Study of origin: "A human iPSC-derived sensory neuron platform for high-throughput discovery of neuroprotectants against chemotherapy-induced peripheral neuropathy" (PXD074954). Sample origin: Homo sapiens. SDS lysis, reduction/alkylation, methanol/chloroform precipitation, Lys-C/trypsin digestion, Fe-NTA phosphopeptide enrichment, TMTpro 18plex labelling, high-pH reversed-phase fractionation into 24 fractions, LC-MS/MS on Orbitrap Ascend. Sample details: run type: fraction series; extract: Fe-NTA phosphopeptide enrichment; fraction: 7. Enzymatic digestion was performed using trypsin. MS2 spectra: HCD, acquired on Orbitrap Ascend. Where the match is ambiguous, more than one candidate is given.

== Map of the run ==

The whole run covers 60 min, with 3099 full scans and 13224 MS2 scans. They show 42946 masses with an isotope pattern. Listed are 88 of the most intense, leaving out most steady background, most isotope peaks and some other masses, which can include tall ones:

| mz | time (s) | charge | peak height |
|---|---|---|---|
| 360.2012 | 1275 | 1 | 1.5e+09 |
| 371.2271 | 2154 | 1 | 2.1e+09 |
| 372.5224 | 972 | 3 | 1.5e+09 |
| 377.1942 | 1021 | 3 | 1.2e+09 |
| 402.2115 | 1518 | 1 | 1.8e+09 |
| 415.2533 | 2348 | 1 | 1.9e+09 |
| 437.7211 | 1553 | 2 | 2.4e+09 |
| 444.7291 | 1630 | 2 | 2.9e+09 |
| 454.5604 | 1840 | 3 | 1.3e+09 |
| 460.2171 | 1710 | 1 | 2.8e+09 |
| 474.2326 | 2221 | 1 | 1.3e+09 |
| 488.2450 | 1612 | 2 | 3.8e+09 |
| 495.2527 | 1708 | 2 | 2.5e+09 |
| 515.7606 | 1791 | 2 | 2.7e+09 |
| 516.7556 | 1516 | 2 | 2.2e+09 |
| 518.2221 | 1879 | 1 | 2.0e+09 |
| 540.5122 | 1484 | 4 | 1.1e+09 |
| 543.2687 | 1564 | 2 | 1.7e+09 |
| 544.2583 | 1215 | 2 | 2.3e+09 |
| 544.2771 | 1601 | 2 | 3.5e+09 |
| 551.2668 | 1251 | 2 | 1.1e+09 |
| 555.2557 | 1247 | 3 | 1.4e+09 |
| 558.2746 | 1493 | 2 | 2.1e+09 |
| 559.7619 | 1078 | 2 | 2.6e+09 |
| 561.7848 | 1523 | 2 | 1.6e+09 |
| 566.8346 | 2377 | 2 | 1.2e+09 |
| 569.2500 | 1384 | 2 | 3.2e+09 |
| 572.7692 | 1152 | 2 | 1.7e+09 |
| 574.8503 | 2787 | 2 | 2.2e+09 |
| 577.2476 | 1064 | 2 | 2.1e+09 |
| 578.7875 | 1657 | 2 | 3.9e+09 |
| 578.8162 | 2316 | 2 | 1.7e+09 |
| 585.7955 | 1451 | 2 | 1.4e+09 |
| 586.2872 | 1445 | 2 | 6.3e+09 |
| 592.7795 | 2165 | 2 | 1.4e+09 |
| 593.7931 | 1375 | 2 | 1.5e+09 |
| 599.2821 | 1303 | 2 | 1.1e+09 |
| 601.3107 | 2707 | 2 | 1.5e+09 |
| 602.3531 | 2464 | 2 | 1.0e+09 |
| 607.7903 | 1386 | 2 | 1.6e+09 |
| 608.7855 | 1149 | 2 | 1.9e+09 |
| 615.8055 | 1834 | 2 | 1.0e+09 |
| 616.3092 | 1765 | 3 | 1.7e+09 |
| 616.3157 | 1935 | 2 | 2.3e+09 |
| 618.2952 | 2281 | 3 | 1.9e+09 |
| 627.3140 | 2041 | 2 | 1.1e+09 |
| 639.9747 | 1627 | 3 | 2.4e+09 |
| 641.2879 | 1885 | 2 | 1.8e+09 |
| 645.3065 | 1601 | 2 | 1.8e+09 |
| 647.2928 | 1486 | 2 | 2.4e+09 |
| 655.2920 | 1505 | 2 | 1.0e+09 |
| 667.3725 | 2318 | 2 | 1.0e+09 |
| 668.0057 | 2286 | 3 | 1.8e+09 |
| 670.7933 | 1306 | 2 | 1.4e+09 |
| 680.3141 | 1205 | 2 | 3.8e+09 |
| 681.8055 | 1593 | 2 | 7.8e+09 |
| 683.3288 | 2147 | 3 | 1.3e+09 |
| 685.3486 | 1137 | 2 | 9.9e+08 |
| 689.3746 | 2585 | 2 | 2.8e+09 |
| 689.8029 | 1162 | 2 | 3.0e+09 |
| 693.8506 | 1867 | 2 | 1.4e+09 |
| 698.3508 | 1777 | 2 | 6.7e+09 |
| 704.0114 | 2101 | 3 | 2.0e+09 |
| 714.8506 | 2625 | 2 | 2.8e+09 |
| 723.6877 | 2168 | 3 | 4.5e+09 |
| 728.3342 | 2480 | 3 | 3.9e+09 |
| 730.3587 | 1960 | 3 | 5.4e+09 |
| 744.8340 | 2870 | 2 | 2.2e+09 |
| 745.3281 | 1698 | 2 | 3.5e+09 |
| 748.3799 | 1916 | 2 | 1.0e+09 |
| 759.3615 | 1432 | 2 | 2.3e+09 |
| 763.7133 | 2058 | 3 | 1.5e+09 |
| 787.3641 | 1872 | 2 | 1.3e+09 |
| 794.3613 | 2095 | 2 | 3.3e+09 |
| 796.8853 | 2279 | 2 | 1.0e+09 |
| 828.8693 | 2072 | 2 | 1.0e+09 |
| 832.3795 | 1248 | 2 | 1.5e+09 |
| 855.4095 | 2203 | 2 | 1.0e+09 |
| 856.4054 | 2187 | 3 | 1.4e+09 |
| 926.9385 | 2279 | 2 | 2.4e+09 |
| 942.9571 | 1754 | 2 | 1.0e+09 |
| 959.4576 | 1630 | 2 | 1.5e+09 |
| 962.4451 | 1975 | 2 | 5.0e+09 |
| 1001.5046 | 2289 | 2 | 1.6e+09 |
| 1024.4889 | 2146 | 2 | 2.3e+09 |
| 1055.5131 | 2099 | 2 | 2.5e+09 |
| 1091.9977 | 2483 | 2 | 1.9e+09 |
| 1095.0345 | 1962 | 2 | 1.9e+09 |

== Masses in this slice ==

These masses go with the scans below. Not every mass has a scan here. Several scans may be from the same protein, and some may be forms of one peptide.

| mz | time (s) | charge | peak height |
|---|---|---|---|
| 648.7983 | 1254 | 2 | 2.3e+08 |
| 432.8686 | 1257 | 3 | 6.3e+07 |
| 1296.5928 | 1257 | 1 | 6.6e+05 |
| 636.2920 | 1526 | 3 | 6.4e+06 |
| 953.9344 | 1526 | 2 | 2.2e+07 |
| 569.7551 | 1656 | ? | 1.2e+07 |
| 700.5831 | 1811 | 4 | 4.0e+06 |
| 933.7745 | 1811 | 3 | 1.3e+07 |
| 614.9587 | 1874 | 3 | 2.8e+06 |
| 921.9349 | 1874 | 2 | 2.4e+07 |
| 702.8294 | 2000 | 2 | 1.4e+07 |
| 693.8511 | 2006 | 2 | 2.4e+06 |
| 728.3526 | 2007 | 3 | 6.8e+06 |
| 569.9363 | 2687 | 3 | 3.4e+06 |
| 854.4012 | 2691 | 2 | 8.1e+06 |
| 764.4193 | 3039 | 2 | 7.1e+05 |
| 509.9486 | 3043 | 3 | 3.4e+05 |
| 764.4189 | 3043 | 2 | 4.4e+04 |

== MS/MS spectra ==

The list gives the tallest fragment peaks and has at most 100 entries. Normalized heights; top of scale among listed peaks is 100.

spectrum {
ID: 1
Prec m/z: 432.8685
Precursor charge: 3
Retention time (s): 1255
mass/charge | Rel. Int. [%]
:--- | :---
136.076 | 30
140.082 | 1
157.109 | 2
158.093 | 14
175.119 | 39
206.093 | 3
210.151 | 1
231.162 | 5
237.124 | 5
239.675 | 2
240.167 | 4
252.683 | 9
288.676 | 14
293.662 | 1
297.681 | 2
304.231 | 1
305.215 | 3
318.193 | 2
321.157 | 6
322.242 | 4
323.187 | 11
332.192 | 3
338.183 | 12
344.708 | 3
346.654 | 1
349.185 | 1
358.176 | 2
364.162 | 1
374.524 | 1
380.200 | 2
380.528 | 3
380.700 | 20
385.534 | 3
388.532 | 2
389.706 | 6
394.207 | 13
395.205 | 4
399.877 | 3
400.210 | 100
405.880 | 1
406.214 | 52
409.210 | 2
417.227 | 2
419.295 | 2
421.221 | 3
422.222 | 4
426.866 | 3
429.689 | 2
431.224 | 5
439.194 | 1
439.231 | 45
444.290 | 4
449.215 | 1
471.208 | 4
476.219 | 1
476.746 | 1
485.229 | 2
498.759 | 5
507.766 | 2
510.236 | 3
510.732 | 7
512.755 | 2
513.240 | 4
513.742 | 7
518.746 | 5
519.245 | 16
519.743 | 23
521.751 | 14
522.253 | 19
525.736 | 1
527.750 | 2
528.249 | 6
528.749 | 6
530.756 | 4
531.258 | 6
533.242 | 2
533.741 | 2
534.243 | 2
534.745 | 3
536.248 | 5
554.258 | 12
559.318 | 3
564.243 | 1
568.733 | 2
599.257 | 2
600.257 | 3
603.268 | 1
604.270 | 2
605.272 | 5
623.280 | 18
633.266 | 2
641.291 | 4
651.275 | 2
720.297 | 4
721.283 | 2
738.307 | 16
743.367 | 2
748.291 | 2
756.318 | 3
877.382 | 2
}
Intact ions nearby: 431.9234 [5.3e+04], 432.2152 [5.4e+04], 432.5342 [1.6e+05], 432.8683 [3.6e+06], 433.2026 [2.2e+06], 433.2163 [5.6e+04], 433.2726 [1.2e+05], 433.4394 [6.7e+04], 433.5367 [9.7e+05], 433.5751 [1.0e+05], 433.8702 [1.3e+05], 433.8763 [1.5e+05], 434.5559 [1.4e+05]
Match: [+304.2071]-RDS[+79.9663]DTYR
Confidence: confident
Ion assignments: precursor-H3PO4+++ = 400.21 | y3 = 439.23 | y1 = 175.12 | imm(Y) = 136.08 | b4-H3PO4++ = 380.70 | y5-H3PO4 = 623.28 | y6-H3PO4 = 738.31 | y1-NH3 = 158.09 | b2++ = 288.68 | y2 = 338.18 | y4 = 554.26 | b3-H3PO4++ = 323.19 | y2-NH3 = 321.16 | b5-H3PO4++ = 431.22 | b1++ = 231.16 | y4-H2O = 536.25 | b5-H2O++ = 471.21 | y3-H2O = 421.22 | intact tag = 305.22 | b2-NH3 = 559.32 | precursor-H2O+++ = 426.87 | b6-H3PO4++ = 512.76 | b4++ = 429.69 | y1-H2O = 157.11

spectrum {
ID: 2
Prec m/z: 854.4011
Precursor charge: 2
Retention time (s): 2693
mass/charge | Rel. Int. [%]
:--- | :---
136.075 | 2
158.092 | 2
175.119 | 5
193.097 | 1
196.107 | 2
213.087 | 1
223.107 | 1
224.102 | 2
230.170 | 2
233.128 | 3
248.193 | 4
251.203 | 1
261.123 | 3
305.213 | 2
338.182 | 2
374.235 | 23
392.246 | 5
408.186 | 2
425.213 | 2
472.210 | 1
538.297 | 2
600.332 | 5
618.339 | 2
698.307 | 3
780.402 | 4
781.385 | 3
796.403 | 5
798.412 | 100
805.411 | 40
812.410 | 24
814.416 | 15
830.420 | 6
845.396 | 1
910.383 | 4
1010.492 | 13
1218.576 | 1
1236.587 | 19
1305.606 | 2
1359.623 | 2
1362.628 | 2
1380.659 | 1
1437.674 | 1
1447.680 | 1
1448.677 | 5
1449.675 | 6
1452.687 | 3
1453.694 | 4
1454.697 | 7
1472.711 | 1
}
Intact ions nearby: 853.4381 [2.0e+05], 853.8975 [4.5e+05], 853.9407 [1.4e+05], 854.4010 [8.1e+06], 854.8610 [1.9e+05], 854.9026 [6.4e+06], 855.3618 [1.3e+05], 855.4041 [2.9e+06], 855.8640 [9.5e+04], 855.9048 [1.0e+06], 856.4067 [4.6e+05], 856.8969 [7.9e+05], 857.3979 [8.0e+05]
Match: [+304.2071]-S[+79.9663]PEPDPYLSYR
Confidence: confident
Ion assignments: y6 = 798.41 | precursor-H3PO4++ = 805.41 | b5-H3PO4 = 812.41 | y10 = 1236.59 | y8 = 1010.49 | b3-H3PO4 = 600.33 | y1 = 175.12 | b5 = 910.38 | y6-H2O = 780.40 | b3 = 698.31 | internal PY-CO = 233.13 | internal PY = 261.12 | y6-NH3 = 781.39 | y1-NH3 = 158.09 | intact tag = 305.21 | y3 = 425.21 | y3-NH3 = 408.19 | y4 = 538.30 | imm(Y) = 136.08 | y2 = 338.18 | b1 = 472.21 | y10-H2O = 1218.58 | internal PD = 213.09 | precursor-H2O++ = 845.40

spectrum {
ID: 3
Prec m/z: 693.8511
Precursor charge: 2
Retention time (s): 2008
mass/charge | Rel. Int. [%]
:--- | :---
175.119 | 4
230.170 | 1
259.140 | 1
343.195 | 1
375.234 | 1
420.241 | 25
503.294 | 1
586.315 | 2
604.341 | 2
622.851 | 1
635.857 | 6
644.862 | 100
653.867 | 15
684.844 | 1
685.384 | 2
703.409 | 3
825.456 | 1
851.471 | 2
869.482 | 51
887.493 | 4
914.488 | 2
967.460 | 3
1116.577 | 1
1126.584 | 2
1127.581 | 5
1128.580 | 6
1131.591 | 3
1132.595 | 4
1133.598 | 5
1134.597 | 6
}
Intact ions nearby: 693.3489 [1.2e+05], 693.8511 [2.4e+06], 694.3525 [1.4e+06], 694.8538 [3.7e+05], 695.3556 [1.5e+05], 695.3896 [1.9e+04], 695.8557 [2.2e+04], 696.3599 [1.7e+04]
Match: [+304.2071]-DPS[+79.9663]VTQVTR
Confidence: confident
Ion assignments: precursor-H3PO4++ = 644.86 | y8-H3PO4 = 869.48 | b1 = 420.24 | y1 = 175.12 | y8 = 967.46 | y6 = 703.41 | y5 = 604.34 | b3-H3PO4 = 586.32 | b4-H3PO4 = 685.38 | b6-H3PO4 = 914.49 | y2-NH3 = 259.14 | y4 = 503.29 | precursor-H2O++ = 684.84 | y3 = 375.23

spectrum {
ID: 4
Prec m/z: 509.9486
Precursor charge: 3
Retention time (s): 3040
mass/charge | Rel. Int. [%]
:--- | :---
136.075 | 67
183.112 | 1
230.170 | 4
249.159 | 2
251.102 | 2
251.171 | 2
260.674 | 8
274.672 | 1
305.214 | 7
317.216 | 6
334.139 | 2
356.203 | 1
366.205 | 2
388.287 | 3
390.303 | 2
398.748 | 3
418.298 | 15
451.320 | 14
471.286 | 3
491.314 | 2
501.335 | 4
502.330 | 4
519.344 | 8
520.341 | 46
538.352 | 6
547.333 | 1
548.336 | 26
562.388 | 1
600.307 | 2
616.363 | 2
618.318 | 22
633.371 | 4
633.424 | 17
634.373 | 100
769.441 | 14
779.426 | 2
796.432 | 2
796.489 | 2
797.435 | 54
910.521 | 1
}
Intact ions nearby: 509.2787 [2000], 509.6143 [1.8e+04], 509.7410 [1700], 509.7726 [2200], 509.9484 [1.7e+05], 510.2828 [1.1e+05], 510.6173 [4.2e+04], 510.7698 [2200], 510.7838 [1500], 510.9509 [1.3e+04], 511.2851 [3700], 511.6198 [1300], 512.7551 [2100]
Match: [+304.2071]-LTDYIS[+79.9663]K[+304.2071]
Confidence: confident
Ion assignments: b3 = 634.37 | imm(Y) = 136.08 | b4 = 797.44 | y2-H3PO4 = 520.34 | y2 = 618.32 | y3-H3PO4 = 633.42 | b1 = 418.30 | a4 = 769.44 | y1 = 451.32 | y2-H3PO4++ = 260.67 | b2 = 519.34 | intact tag = 305.21 | y3-H3PO4++ = 317.22 | b2-H2O = 501.34 | y4-H3PO4++ = 398.75 | b3-H2O = 616.36 | a1 = 390.30 | y2-H2O = 600.31 | y4-H3PO4 = 796.49 | y3++ = 366.21 | b4-H2O = 779.43 | b5 = 910.52

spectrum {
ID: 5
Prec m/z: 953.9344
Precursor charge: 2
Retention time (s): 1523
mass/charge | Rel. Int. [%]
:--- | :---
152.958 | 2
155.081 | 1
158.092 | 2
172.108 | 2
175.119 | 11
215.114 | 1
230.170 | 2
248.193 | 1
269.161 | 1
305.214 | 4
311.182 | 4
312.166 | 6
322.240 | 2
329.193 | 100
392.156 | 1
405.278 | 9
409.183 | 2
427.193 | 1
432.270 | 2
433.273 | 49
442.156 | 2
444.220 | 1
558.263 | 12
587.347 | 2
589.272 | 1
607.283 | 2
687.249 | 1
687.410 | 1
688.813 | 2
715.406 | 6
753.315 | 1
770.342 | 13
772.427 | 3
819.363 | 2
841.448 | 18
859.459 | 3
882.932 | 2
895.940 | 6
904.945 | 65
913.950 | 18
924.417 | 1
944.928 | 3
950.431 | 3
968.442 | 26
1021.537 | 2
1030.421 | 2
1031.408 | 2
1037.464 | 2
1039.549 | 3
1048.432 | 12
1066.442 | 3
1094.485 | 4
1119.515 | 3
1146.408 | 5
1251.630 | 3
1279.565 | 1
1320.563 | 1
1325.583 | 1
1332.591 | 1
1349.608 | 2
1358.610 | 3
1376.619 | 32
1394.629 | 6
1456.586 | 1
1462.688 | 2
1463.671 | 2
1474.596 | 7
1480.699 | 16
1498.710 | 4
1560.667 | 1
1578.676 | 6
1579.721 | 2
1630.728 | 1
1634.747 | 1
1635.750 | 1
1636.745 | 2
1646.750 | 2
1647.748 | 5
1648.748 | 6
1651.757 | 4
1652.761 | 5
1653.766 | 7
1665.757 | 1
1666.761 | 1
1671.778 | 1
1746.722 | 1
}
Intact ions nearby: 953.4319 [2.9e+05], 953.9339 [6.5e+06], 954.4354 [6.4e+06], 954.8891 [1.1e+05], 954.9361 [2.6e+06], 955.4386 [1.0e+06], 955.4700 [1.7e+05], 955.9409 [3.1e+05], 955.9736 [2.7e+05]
Match: [+304.2071]-QPGQGS[+79.9663]PTPDNDPGR
Confidence: confident
Ion assignments: y3 = 329.19 | precursor-H3PO4++ = 904.95 | b1 = 433.27 | y14-H3PO4 = 1376.62 | y9 = 968.44 | b6-H3PO4 = 841.45 | b12-H3PO4 = 1480.70 | y7 = 770.34 | y5 = 558.26 | y1 = 175.12 | a1 = 405.28 | y14 = 1474.60 | b12 = 1578.68 | y3-NH3 = 312.17 | b4 = 715.41 | y11-H3PO4 = 1094.49 | intact tag = 305.21 | y3-H2O = 311.18 | b10-H3PO4 = 1251.63 | precursor-H2O++ = 944.93 | b8-H2O = 1119.52 | y9-H2O = 950.43 | b8-H3PO4 = 1039.55 | b5 = 772.43 | internal PDND = 442.16 | y14-H3PO4++ = 688.81 | b3 = 587.35 | y10-H3PO4 = 1037.46 | y1-NH3 = 158.09 | b10 = 1349.61 | y14-H2O = 1456.59 | b10-NH3 = 1332.59 | y13-H3PO4 = 1279.57 | a4 = 687.41 | y4-NH3 = 427.19 | y7-NH3 = 753.32 | y2-NH3 = 215.11 | b12-H2O = 1560.67 | internal PG = 155.08 | y4 = 444.22

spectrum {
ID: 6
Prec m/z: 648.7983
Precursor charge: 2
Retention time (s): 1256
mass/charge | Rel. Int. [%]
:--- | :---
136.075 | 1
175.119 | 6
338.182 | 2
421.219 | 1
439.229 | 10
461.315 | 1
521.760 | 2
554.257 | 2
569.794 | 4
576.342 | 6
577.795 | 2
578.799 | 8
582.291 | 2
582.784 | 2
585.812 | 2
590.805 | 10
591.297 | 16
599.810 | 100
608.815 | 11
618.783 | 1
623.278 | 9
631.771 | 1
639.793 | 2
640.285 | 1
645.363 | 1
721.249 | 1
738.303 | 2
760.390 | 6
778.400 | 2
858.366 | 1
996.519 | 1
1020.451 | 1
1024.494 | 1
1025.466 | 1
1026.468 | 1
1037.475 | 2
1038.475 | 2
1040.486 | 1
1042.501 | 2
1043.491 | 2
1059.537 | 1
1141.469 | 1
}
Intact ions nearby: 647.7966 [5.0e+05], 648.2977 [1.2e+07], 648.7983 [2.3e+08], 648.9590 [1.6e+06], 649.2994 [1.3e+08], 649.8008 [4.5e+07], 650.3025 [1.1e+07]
The same neutral mass as scan 1, in a different charge state and at about the same time. Shared peaks include scan 1's y1, y2, y3 and y4.
Match: [+304.2071]-RDS[+79.9663]DTYR
Confidence: confident
Ion assignments: precursor-H3PO4++ = 599.81 | y3 = 439.23 | y5-H3PO4 = 623.28 | y1 = 175.12 | b4-H3PO4 = 760.39 | b2 = 576.34 | y6-H3PO4 = 738.30 | precursor-H2O++ = 639.79 | y2 = 338.18 | y4 = 554.26 | b6-H3PO4 = 1024.49 | b3-H3PO4 = 645.36 | imm(Y) = 136.08 | b1 = 461.32 | y5 = 721.25 | y3-H2O = 421.22 | b4 = 858.37 | precursor-NH3++ = 640.29

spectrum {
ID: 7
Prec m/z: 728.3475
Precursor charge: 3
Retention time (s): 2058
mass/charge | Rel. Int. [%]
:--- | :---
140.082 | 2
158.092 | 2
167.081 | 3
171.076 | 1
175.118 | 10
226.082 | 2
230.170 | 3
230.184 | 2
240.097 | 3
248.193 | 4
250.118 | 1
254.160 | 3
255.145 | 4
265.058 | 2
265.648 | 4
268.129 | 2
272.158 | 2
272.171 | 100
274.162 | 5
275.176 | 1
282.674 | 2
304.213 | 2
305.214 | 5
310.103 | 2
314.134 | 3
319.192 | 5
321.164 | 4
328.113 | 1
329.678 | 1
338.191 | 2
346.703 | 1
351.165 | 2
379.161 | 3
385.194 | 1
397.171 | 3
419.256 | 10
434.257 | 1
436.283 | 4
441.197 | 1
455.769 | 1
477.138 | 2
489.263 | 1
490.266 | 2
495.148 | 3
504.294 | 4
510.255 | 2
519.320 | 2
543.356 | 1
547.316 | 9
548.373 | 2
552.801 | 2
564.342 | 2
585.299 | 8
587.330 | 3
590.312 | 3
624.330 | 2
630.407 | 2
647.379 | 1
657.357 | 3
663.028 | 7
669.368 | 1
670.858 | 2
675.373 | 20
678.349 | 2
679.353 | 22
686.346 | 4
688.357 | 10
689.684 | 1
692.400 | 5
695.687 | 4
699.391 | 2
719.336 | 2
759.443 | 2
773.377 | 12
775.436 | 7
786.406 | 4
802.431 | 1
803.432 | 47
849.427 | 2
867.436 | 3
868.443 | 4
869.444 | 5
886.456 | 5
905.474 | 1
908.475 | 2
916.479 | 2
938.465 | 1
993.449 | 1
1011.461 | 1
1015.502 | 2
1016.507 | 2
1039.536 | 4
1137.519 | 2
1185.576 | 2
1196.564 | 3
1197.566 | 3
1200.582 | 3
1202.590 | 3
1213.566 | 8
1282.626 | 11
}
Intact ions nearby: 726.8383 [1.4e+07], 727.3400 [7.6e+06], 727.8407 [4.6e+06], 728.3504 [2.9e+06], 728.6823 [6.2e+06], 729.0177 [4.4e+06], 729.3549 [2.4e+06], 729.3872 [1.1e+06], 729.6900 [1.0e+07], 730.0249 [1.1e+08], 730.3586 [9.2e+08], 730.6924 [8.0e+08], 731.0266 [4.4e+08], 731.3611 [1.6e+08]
Match: [+304.2071]-NQQQPS[+79.9663]TELSTPTDPR
Confidence: likely
Competing matches: [+304.2071]-NQQQPST[+79.9663]ELSTPTDPR (unlikely)
The fragments leave the site open.
Ion assignments, taking the likeliest candidate: y2 = 272.17 | b4 = 803.43 | b3 = 675.37 | y7 = 773.38 | y12-H3PO4 = 1282.63 | y1 = 175.12 | b1 = 419.26 | b2 = 547.32 | y5 = 585.30 | a4 = 775.44 | y8 = 886.46 | intact tag = 305.21 | y8-H2O = 868.44 | y6 = 686.35 | precursor-H3PO4+++ = 695.69 | y2-NH3 = 255.15 | b4-NH3 = 786.41 | internal PTD = 314.13 | y2-H2O = 254.16 | b3-H2O = 657.36 | internal PS[+79.9663]TE = 495.15 | y1-NH3 = 158.09 | y9 isotope = 1016.51 | y9 = 1015.50 | a2 = 519.32 | internal PS[+79.9663] = 265.06 | y11-H3PO4 = 1185.58 | a3 = 647.38

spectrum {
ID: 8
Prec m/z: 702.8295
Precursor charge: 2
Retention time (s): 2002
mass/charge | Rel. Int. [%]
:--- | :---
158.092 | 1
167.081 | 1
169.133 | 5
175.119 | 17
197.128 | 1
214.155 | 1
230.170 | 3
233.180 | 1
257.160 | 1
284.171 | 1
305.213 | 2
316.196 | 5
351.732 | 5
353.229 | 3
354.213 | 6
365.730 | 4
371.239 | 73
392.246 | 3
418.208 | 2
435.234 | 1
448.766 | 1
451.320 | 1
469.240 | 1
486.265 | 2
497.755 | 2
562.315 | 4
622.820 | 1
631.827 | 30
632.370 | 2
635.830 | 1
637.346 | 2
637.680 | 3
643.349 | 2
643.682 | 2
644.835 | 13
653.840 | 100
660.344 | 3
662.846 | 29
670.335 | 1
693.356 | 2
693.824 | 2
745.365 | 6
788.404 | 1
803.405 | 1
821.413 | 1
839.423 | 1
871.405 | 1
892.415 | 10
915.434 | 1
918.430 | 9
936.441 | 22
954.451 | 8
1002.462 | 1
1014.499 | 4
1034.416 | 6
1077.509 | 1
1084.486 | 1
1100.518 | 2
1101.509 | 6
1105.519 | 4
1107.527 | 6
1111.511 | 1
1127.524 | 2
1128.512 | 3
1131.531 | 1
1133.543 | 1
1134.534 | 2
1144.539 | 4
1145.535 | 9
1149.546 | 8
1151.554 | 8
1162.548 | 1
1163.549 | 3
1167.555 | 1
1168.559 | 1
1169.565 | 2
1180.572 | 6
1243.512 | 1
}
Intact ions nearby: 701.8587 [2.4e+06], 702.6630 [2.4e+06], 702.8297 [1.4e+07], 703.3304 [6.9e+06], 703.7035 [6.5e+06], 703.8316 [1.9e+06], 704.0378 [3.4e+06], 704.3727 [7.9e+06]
Match: [+304.2071]-STS[+79.9663]MQDPVR
Confidence: likely
Competing matches: [+304.2071]-ST[+79.9663]SMQDPVR (unlikely)
The fragments leave the site open.
Ion assignments, taking the likeliest candidate: precursor-H3PO4++ = 653.84 | y3 = 371.24 | b6-H3PO4 = 936.44 | y1 = 175.12 | y3-NH3 = 354.21 | b6 = 1034.42 | y6 = 745.37 | internal PV-CO = 169.13 | b3-H3PO4 = 562.32 | y3-H2O = 353.23 | b1 = 392.25 | y4 = 486.27 | intact tag = 305.21 | b4-H3PO4 = 693.36 | precursor-H2O++ = 693.82 | y1-NH3 = 158.09 | internal PV = 197.13 | b5-H3PO4 = 821.41 | y2-NH3 = 257.16 | y4-NH3 = 469.24 | y8-H3PO4 = 915.43

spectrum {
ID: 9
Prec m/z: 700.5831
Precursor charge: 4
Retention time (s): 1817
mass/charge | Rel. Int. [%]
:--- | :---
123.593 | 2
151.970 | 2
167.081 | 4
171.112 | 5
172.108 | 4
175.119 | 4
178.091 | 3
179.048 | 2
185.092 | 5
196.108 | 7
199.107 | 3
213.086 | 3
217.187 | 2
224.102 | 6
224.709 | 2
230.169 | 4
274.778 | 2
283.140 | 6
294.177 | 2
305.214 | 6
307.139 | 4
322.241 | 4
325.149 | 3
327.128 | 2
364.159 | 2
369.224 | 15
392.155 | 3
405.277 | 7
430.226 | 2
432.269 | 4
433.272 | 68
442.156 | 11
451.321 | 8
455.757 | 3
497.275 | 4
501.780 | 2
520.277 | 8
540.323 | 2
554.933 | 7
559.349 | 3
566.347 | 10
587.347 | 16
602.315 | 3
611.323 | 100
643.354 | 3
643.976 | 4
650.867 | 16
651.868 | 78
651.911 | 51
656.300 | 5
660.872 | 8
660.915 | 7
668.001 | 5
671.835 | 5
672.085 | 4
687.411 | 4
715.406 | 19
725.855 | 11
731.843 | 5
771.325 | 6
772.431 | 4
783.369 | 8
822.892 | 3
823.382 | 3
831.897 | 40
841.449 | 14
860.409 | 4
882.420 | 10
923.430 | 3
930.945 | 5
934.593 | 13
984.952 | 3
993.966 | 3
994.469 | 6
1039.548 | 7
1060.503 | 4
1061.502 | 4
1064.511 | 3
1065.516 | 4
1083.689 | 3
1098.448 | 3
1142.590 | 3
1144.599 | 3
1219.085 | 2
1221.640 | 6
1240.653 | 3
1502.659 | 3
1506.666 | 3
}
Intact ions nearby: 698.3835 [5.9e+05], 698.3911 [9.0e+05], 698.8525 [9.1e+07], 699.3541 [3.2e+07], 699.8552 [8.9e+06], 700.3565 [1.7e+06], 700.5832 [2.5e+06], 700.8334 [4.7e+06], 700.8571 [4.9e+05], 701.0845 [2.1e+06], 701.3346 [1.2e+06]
Against scan 5, this peptide measures about 892.45 Da heavier. Recurring here: that scan's b1, b3, b4 and b5. Shifted by that mass: that scan's y3 to 1221.64 (y8 here).
Match: [+304.2071]-QPGQGS[+79.9663]PTPDNDPGRETDDK[+304.2071]
Confidence: confident
Ion assignments: y8++ = 611.32 | b1 = 433.27 | y12++ = 831.90 | b4 = 715.41 | b3 = 587.35 | b6-H3PO4 = 841.45 | internal PDND = 442.16 | y10++ = 725.86 | y2 = 566.35 | y13++ = 882.42 | y1 = 451.32 | y11++ = 783.37 | y12+++ = 554.93 | b8-H3PO4 = 1039.55 | a1 = 405.28 | internal PGQ = 283.14 | intact tag = 305.21 | y16-H3PO4++ isotope = 994.47 | y8 = 1221.64 | internal PGRETD = 656.30 | internal PT-CO = 171.11 | internal PD-CO = 185.09 | y14++ = 930.95 | b5 = 772.43 | a4 = 687.41 | y8-H2O++ = 602.32 | internal PD = 213.09 | y16-H3PO4++ = 993.97 | a3 = 559.35 | y12-H2O++ = 822.89 | y12-NH3++ = 823.38 | internal PT = 199.11 | internal PDN = 327.13

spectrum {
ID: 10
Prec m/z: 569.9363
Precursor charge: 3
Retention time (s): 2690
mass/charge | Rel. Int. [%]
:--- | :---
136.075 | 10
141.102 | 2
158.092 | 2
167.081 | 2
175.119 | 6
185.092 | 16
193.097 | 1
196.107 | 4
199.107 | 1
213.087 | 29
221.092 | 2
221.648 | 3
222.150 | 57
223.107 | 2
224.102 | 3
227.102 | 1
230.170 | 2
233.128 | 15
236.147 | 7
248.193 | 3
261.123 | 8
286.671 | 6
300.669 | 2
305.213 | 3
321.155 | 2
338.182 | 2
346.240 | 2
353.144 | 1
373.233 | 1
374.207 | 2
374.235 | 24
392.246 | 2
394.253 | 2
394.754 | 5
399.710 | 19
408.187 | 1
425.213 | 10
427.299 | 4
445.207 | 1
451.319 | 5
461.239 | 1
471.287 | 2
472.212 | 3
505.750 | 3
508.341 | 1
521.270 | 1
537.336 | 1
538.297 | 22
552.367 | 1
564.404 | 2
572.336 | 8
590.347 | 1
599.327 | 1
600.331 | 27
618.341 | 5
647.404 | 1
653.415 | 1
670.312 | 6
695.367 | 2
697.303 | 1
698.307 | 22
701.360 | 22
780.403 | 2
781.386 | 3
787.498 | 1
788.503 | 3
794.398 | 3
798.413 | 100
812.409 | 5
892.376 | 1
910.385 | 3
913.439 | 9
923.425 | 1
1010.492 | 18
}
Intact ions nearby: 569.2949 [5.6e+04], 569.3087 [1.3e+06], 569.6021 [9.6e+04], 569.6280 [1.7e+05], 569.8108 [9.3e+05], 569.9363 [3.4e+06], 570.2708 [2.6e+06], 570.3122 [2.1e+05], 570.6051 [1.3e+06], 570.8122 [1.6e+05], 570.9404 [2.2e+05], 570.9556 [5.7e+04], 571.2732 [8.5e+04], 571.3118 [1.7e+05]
Same neutral mass as scan 2, at another charge and at about the same time. Recurring here: scan 2's b3, b5, y1, y2, y3, y4, y6 and y8.
Match: [+304.2071]-S[+79.9663]PEPDPYLSYR
Confidence: confident
Ion assignments: y6 = 798.41 | internal PD = 213.09 | b3-H3PO4 = 600.33 | y4 = 538.30 | b3 = 698.31 | y5 = 701.36 | y6++ = 399.71 | y8 = 1010.49 | internal PD-CO = 185.09 | internal PY-CO = 233.13 | y3 = 425.21 | imm(Y) = 136.08 | y7 = 913.44 | internal PY = 261.12 | y1 = 175.12 | a3 = 670.31 | b5-H3PO4 = 812.41 | b5 = 910.39 | b1 = 472.21 | y8++ = 505.75 | y6-NH3 = 781.39 | intact tag = 305.21 | internal PYL = 374.21 | y2 = 338.18 | b2-H3PO4 = 471.29 | y2-NH3 = 321.16 | y6-H2O = 780.40 | y1-NH3 = 158.09 | y3-NH3 = 408.19 | b5-H2O = 892.38 | internal PYLS = 461.24 | internal PE-CO = 199.11 | y4-NH3 = 521.27 | internal PE = 227.10

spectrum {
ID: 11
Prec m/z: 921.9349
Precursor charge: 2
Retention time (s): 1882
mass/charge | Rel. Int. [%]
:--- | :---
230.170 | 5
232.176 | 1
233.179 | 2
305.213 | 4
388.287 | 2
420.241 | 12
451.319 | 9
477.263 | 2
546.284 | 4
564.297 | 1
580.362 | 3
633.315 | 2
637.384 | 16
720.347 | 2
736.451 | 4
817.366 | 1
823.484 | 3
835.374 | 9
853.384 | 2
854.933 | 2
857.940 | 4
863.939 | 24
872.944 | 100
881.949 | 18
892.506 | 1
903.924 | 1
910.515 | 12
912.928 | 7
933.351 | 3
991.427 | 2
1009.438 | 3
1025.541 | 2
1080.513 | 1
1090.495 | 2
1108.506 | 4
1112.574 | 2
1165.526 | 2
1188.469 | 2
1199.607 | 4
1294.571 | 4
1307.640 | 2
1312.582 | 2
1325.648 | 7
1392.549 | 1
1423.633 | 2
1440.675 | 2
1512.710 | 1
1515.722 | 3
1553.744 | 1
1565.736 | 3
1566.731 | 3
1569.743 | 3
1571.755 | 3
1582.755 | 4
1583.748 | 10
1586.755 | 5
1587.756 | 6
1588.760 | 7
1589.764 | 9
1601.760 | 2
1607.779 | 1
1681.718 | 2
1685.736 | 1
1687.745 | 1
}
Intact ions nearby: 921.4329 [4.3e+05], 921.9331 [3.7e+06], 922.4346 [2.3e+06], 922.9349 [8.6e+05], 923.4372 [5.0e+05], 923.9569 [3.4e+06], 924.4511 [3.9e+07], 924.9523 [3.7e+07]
Match: [+304.2071]-N[+0.9840]GS[+79.9663]SSDSSVGEK[+304.2071]
Confidence: probable
Ion assignments: precursor-H3PO4++ = 872.94 | y3 = 637.38 | y6 = 910.52 | b1 = 420.24 | y1 = 451.32 | b6-H3PO4 = 835.37 | precursor-H2O++ = 912.93 | y11-H3PO4 = 1325.65 | y4 = 736.45 | b3-H3PO4 = 546.28 | b11-H3PO4 = 1294.57 | y9 = 1199.61 | intact tag = 305.21 | b9-H3PO4 = 1108.51 | y5 = 823.48 | b6 = 933.35 | y2 = 580.36 | b8-H3PO4 = 1009.44 | b4-H3PO4 = 633.32 | y8 = 1112.57 | y11 = 1423.63 | y7 = 1025.54 | b10-H3PO4 = 1165.53 | b9-H2O = 1188.47 | b5-H3PO4 = 720.35 | b2 = 477.26 | b11 = 1392.55 | y6-H2O = 892.51

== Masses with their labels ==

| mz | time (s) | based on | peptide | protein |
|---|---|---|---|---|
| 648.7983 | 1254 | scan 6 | [+304.2071]-RDS[+79.9663]DTYR | CLK3 |
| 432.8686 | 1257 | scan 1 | [+304.2071]-RDS[+79.9663]DTYR | CLK3 |
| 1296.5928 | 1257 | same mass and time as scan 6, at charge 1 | [+304.2071]-RDS[+79.9663]DTYR | CLK3 |
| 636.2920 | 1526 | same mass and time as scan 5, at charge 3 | [+304.2071]-QPGQGS[+79.9663]PTPDNDPGR | ZC3H6 |
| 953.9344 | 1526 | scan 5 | [+304.2071]-QPGQGS[+79.9663]PTPDNDPGR | ZC3H6 |
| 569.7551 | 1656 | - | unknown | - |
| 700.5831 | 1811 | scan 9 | [+304.2071]-QPGQGS[+79.9663]PTPDNDPGRETDDK[+304.2071] | ZC3H6 |
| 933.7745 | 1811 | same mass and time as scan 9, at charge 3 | [+304.2071]-QPGQGS[+79.9663]PTPDNDPGRETDDK[+304.2071] | ZC3H6 |
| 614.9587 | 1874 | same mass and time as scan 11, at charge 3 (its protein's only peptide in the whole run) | [+304.2071]-N[+0.9840]GS[+79.9663]SSDSSVGEK[+304.2071] | WNK1 (rests on one peptide) |
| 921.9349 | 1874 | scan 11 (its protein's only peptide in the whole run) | [+304.2071]-N[+0.9840]GS[+79.9663]SSDSSVGEK[+304.2071] | WNK1 (rests on one peptide) |
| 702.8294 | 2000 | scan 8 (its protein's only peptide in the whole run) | [+304.2071]-STS[+79.9663]MQDPVR (site uncertain) | SHANK3 (rests on one peptide) |
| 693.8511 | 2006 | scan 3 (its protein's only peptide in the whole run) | [+304.2071]-DPS[+79.9663]VTQVTR | SCAMP1 (rests on one peptide) |
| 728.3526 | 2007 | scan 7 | [+304.2071]-NQQQPS[+79.9663]TELSTPTDPR (site uncertain) | ZC3H6 |
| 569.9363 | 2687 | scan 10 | [+304.2071]-S[+79.9663]PEPDPYLSYR | CLK3 |
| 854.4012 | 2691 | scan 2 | [+304.2071]-S[+79.9663]PEPDPYLSYR | CLK3 |
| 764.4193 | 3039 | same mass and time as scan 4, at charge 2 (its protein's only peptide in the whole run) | [+304.2071]-LTDYIS[+79.9663]K[+304.2071] | ARL6IP5 (rests on one peptide) |
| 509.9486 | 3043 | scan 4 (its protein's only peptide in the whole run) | [+304.2071]-LTDYIS[+79.9663]K[+304.2071] | ARL6IP5 (rests on one peptide) |
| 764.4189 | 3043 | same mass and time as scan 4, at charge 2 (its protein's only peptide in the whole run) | [+304.2071]-LTDYIS[+79.9663]K[+304.2071] | ARL6IP5 (rests on one peptide) |

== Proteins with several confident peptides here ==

- Scans 1, 2, 6 and 10: 2 peptides of Dual specificity protein kinase CLK3 (CLK3, P49761). These scans cover residues 9-19 and 65-71 of its 490 residues.
- Scans 5, 7 and 9: 3 peptides of Zinc finger CCCH domain-containing protein 6 (ZC3H6, P61129). These scans cover residues 729-744 and 1153-1172 of its 1189 residues.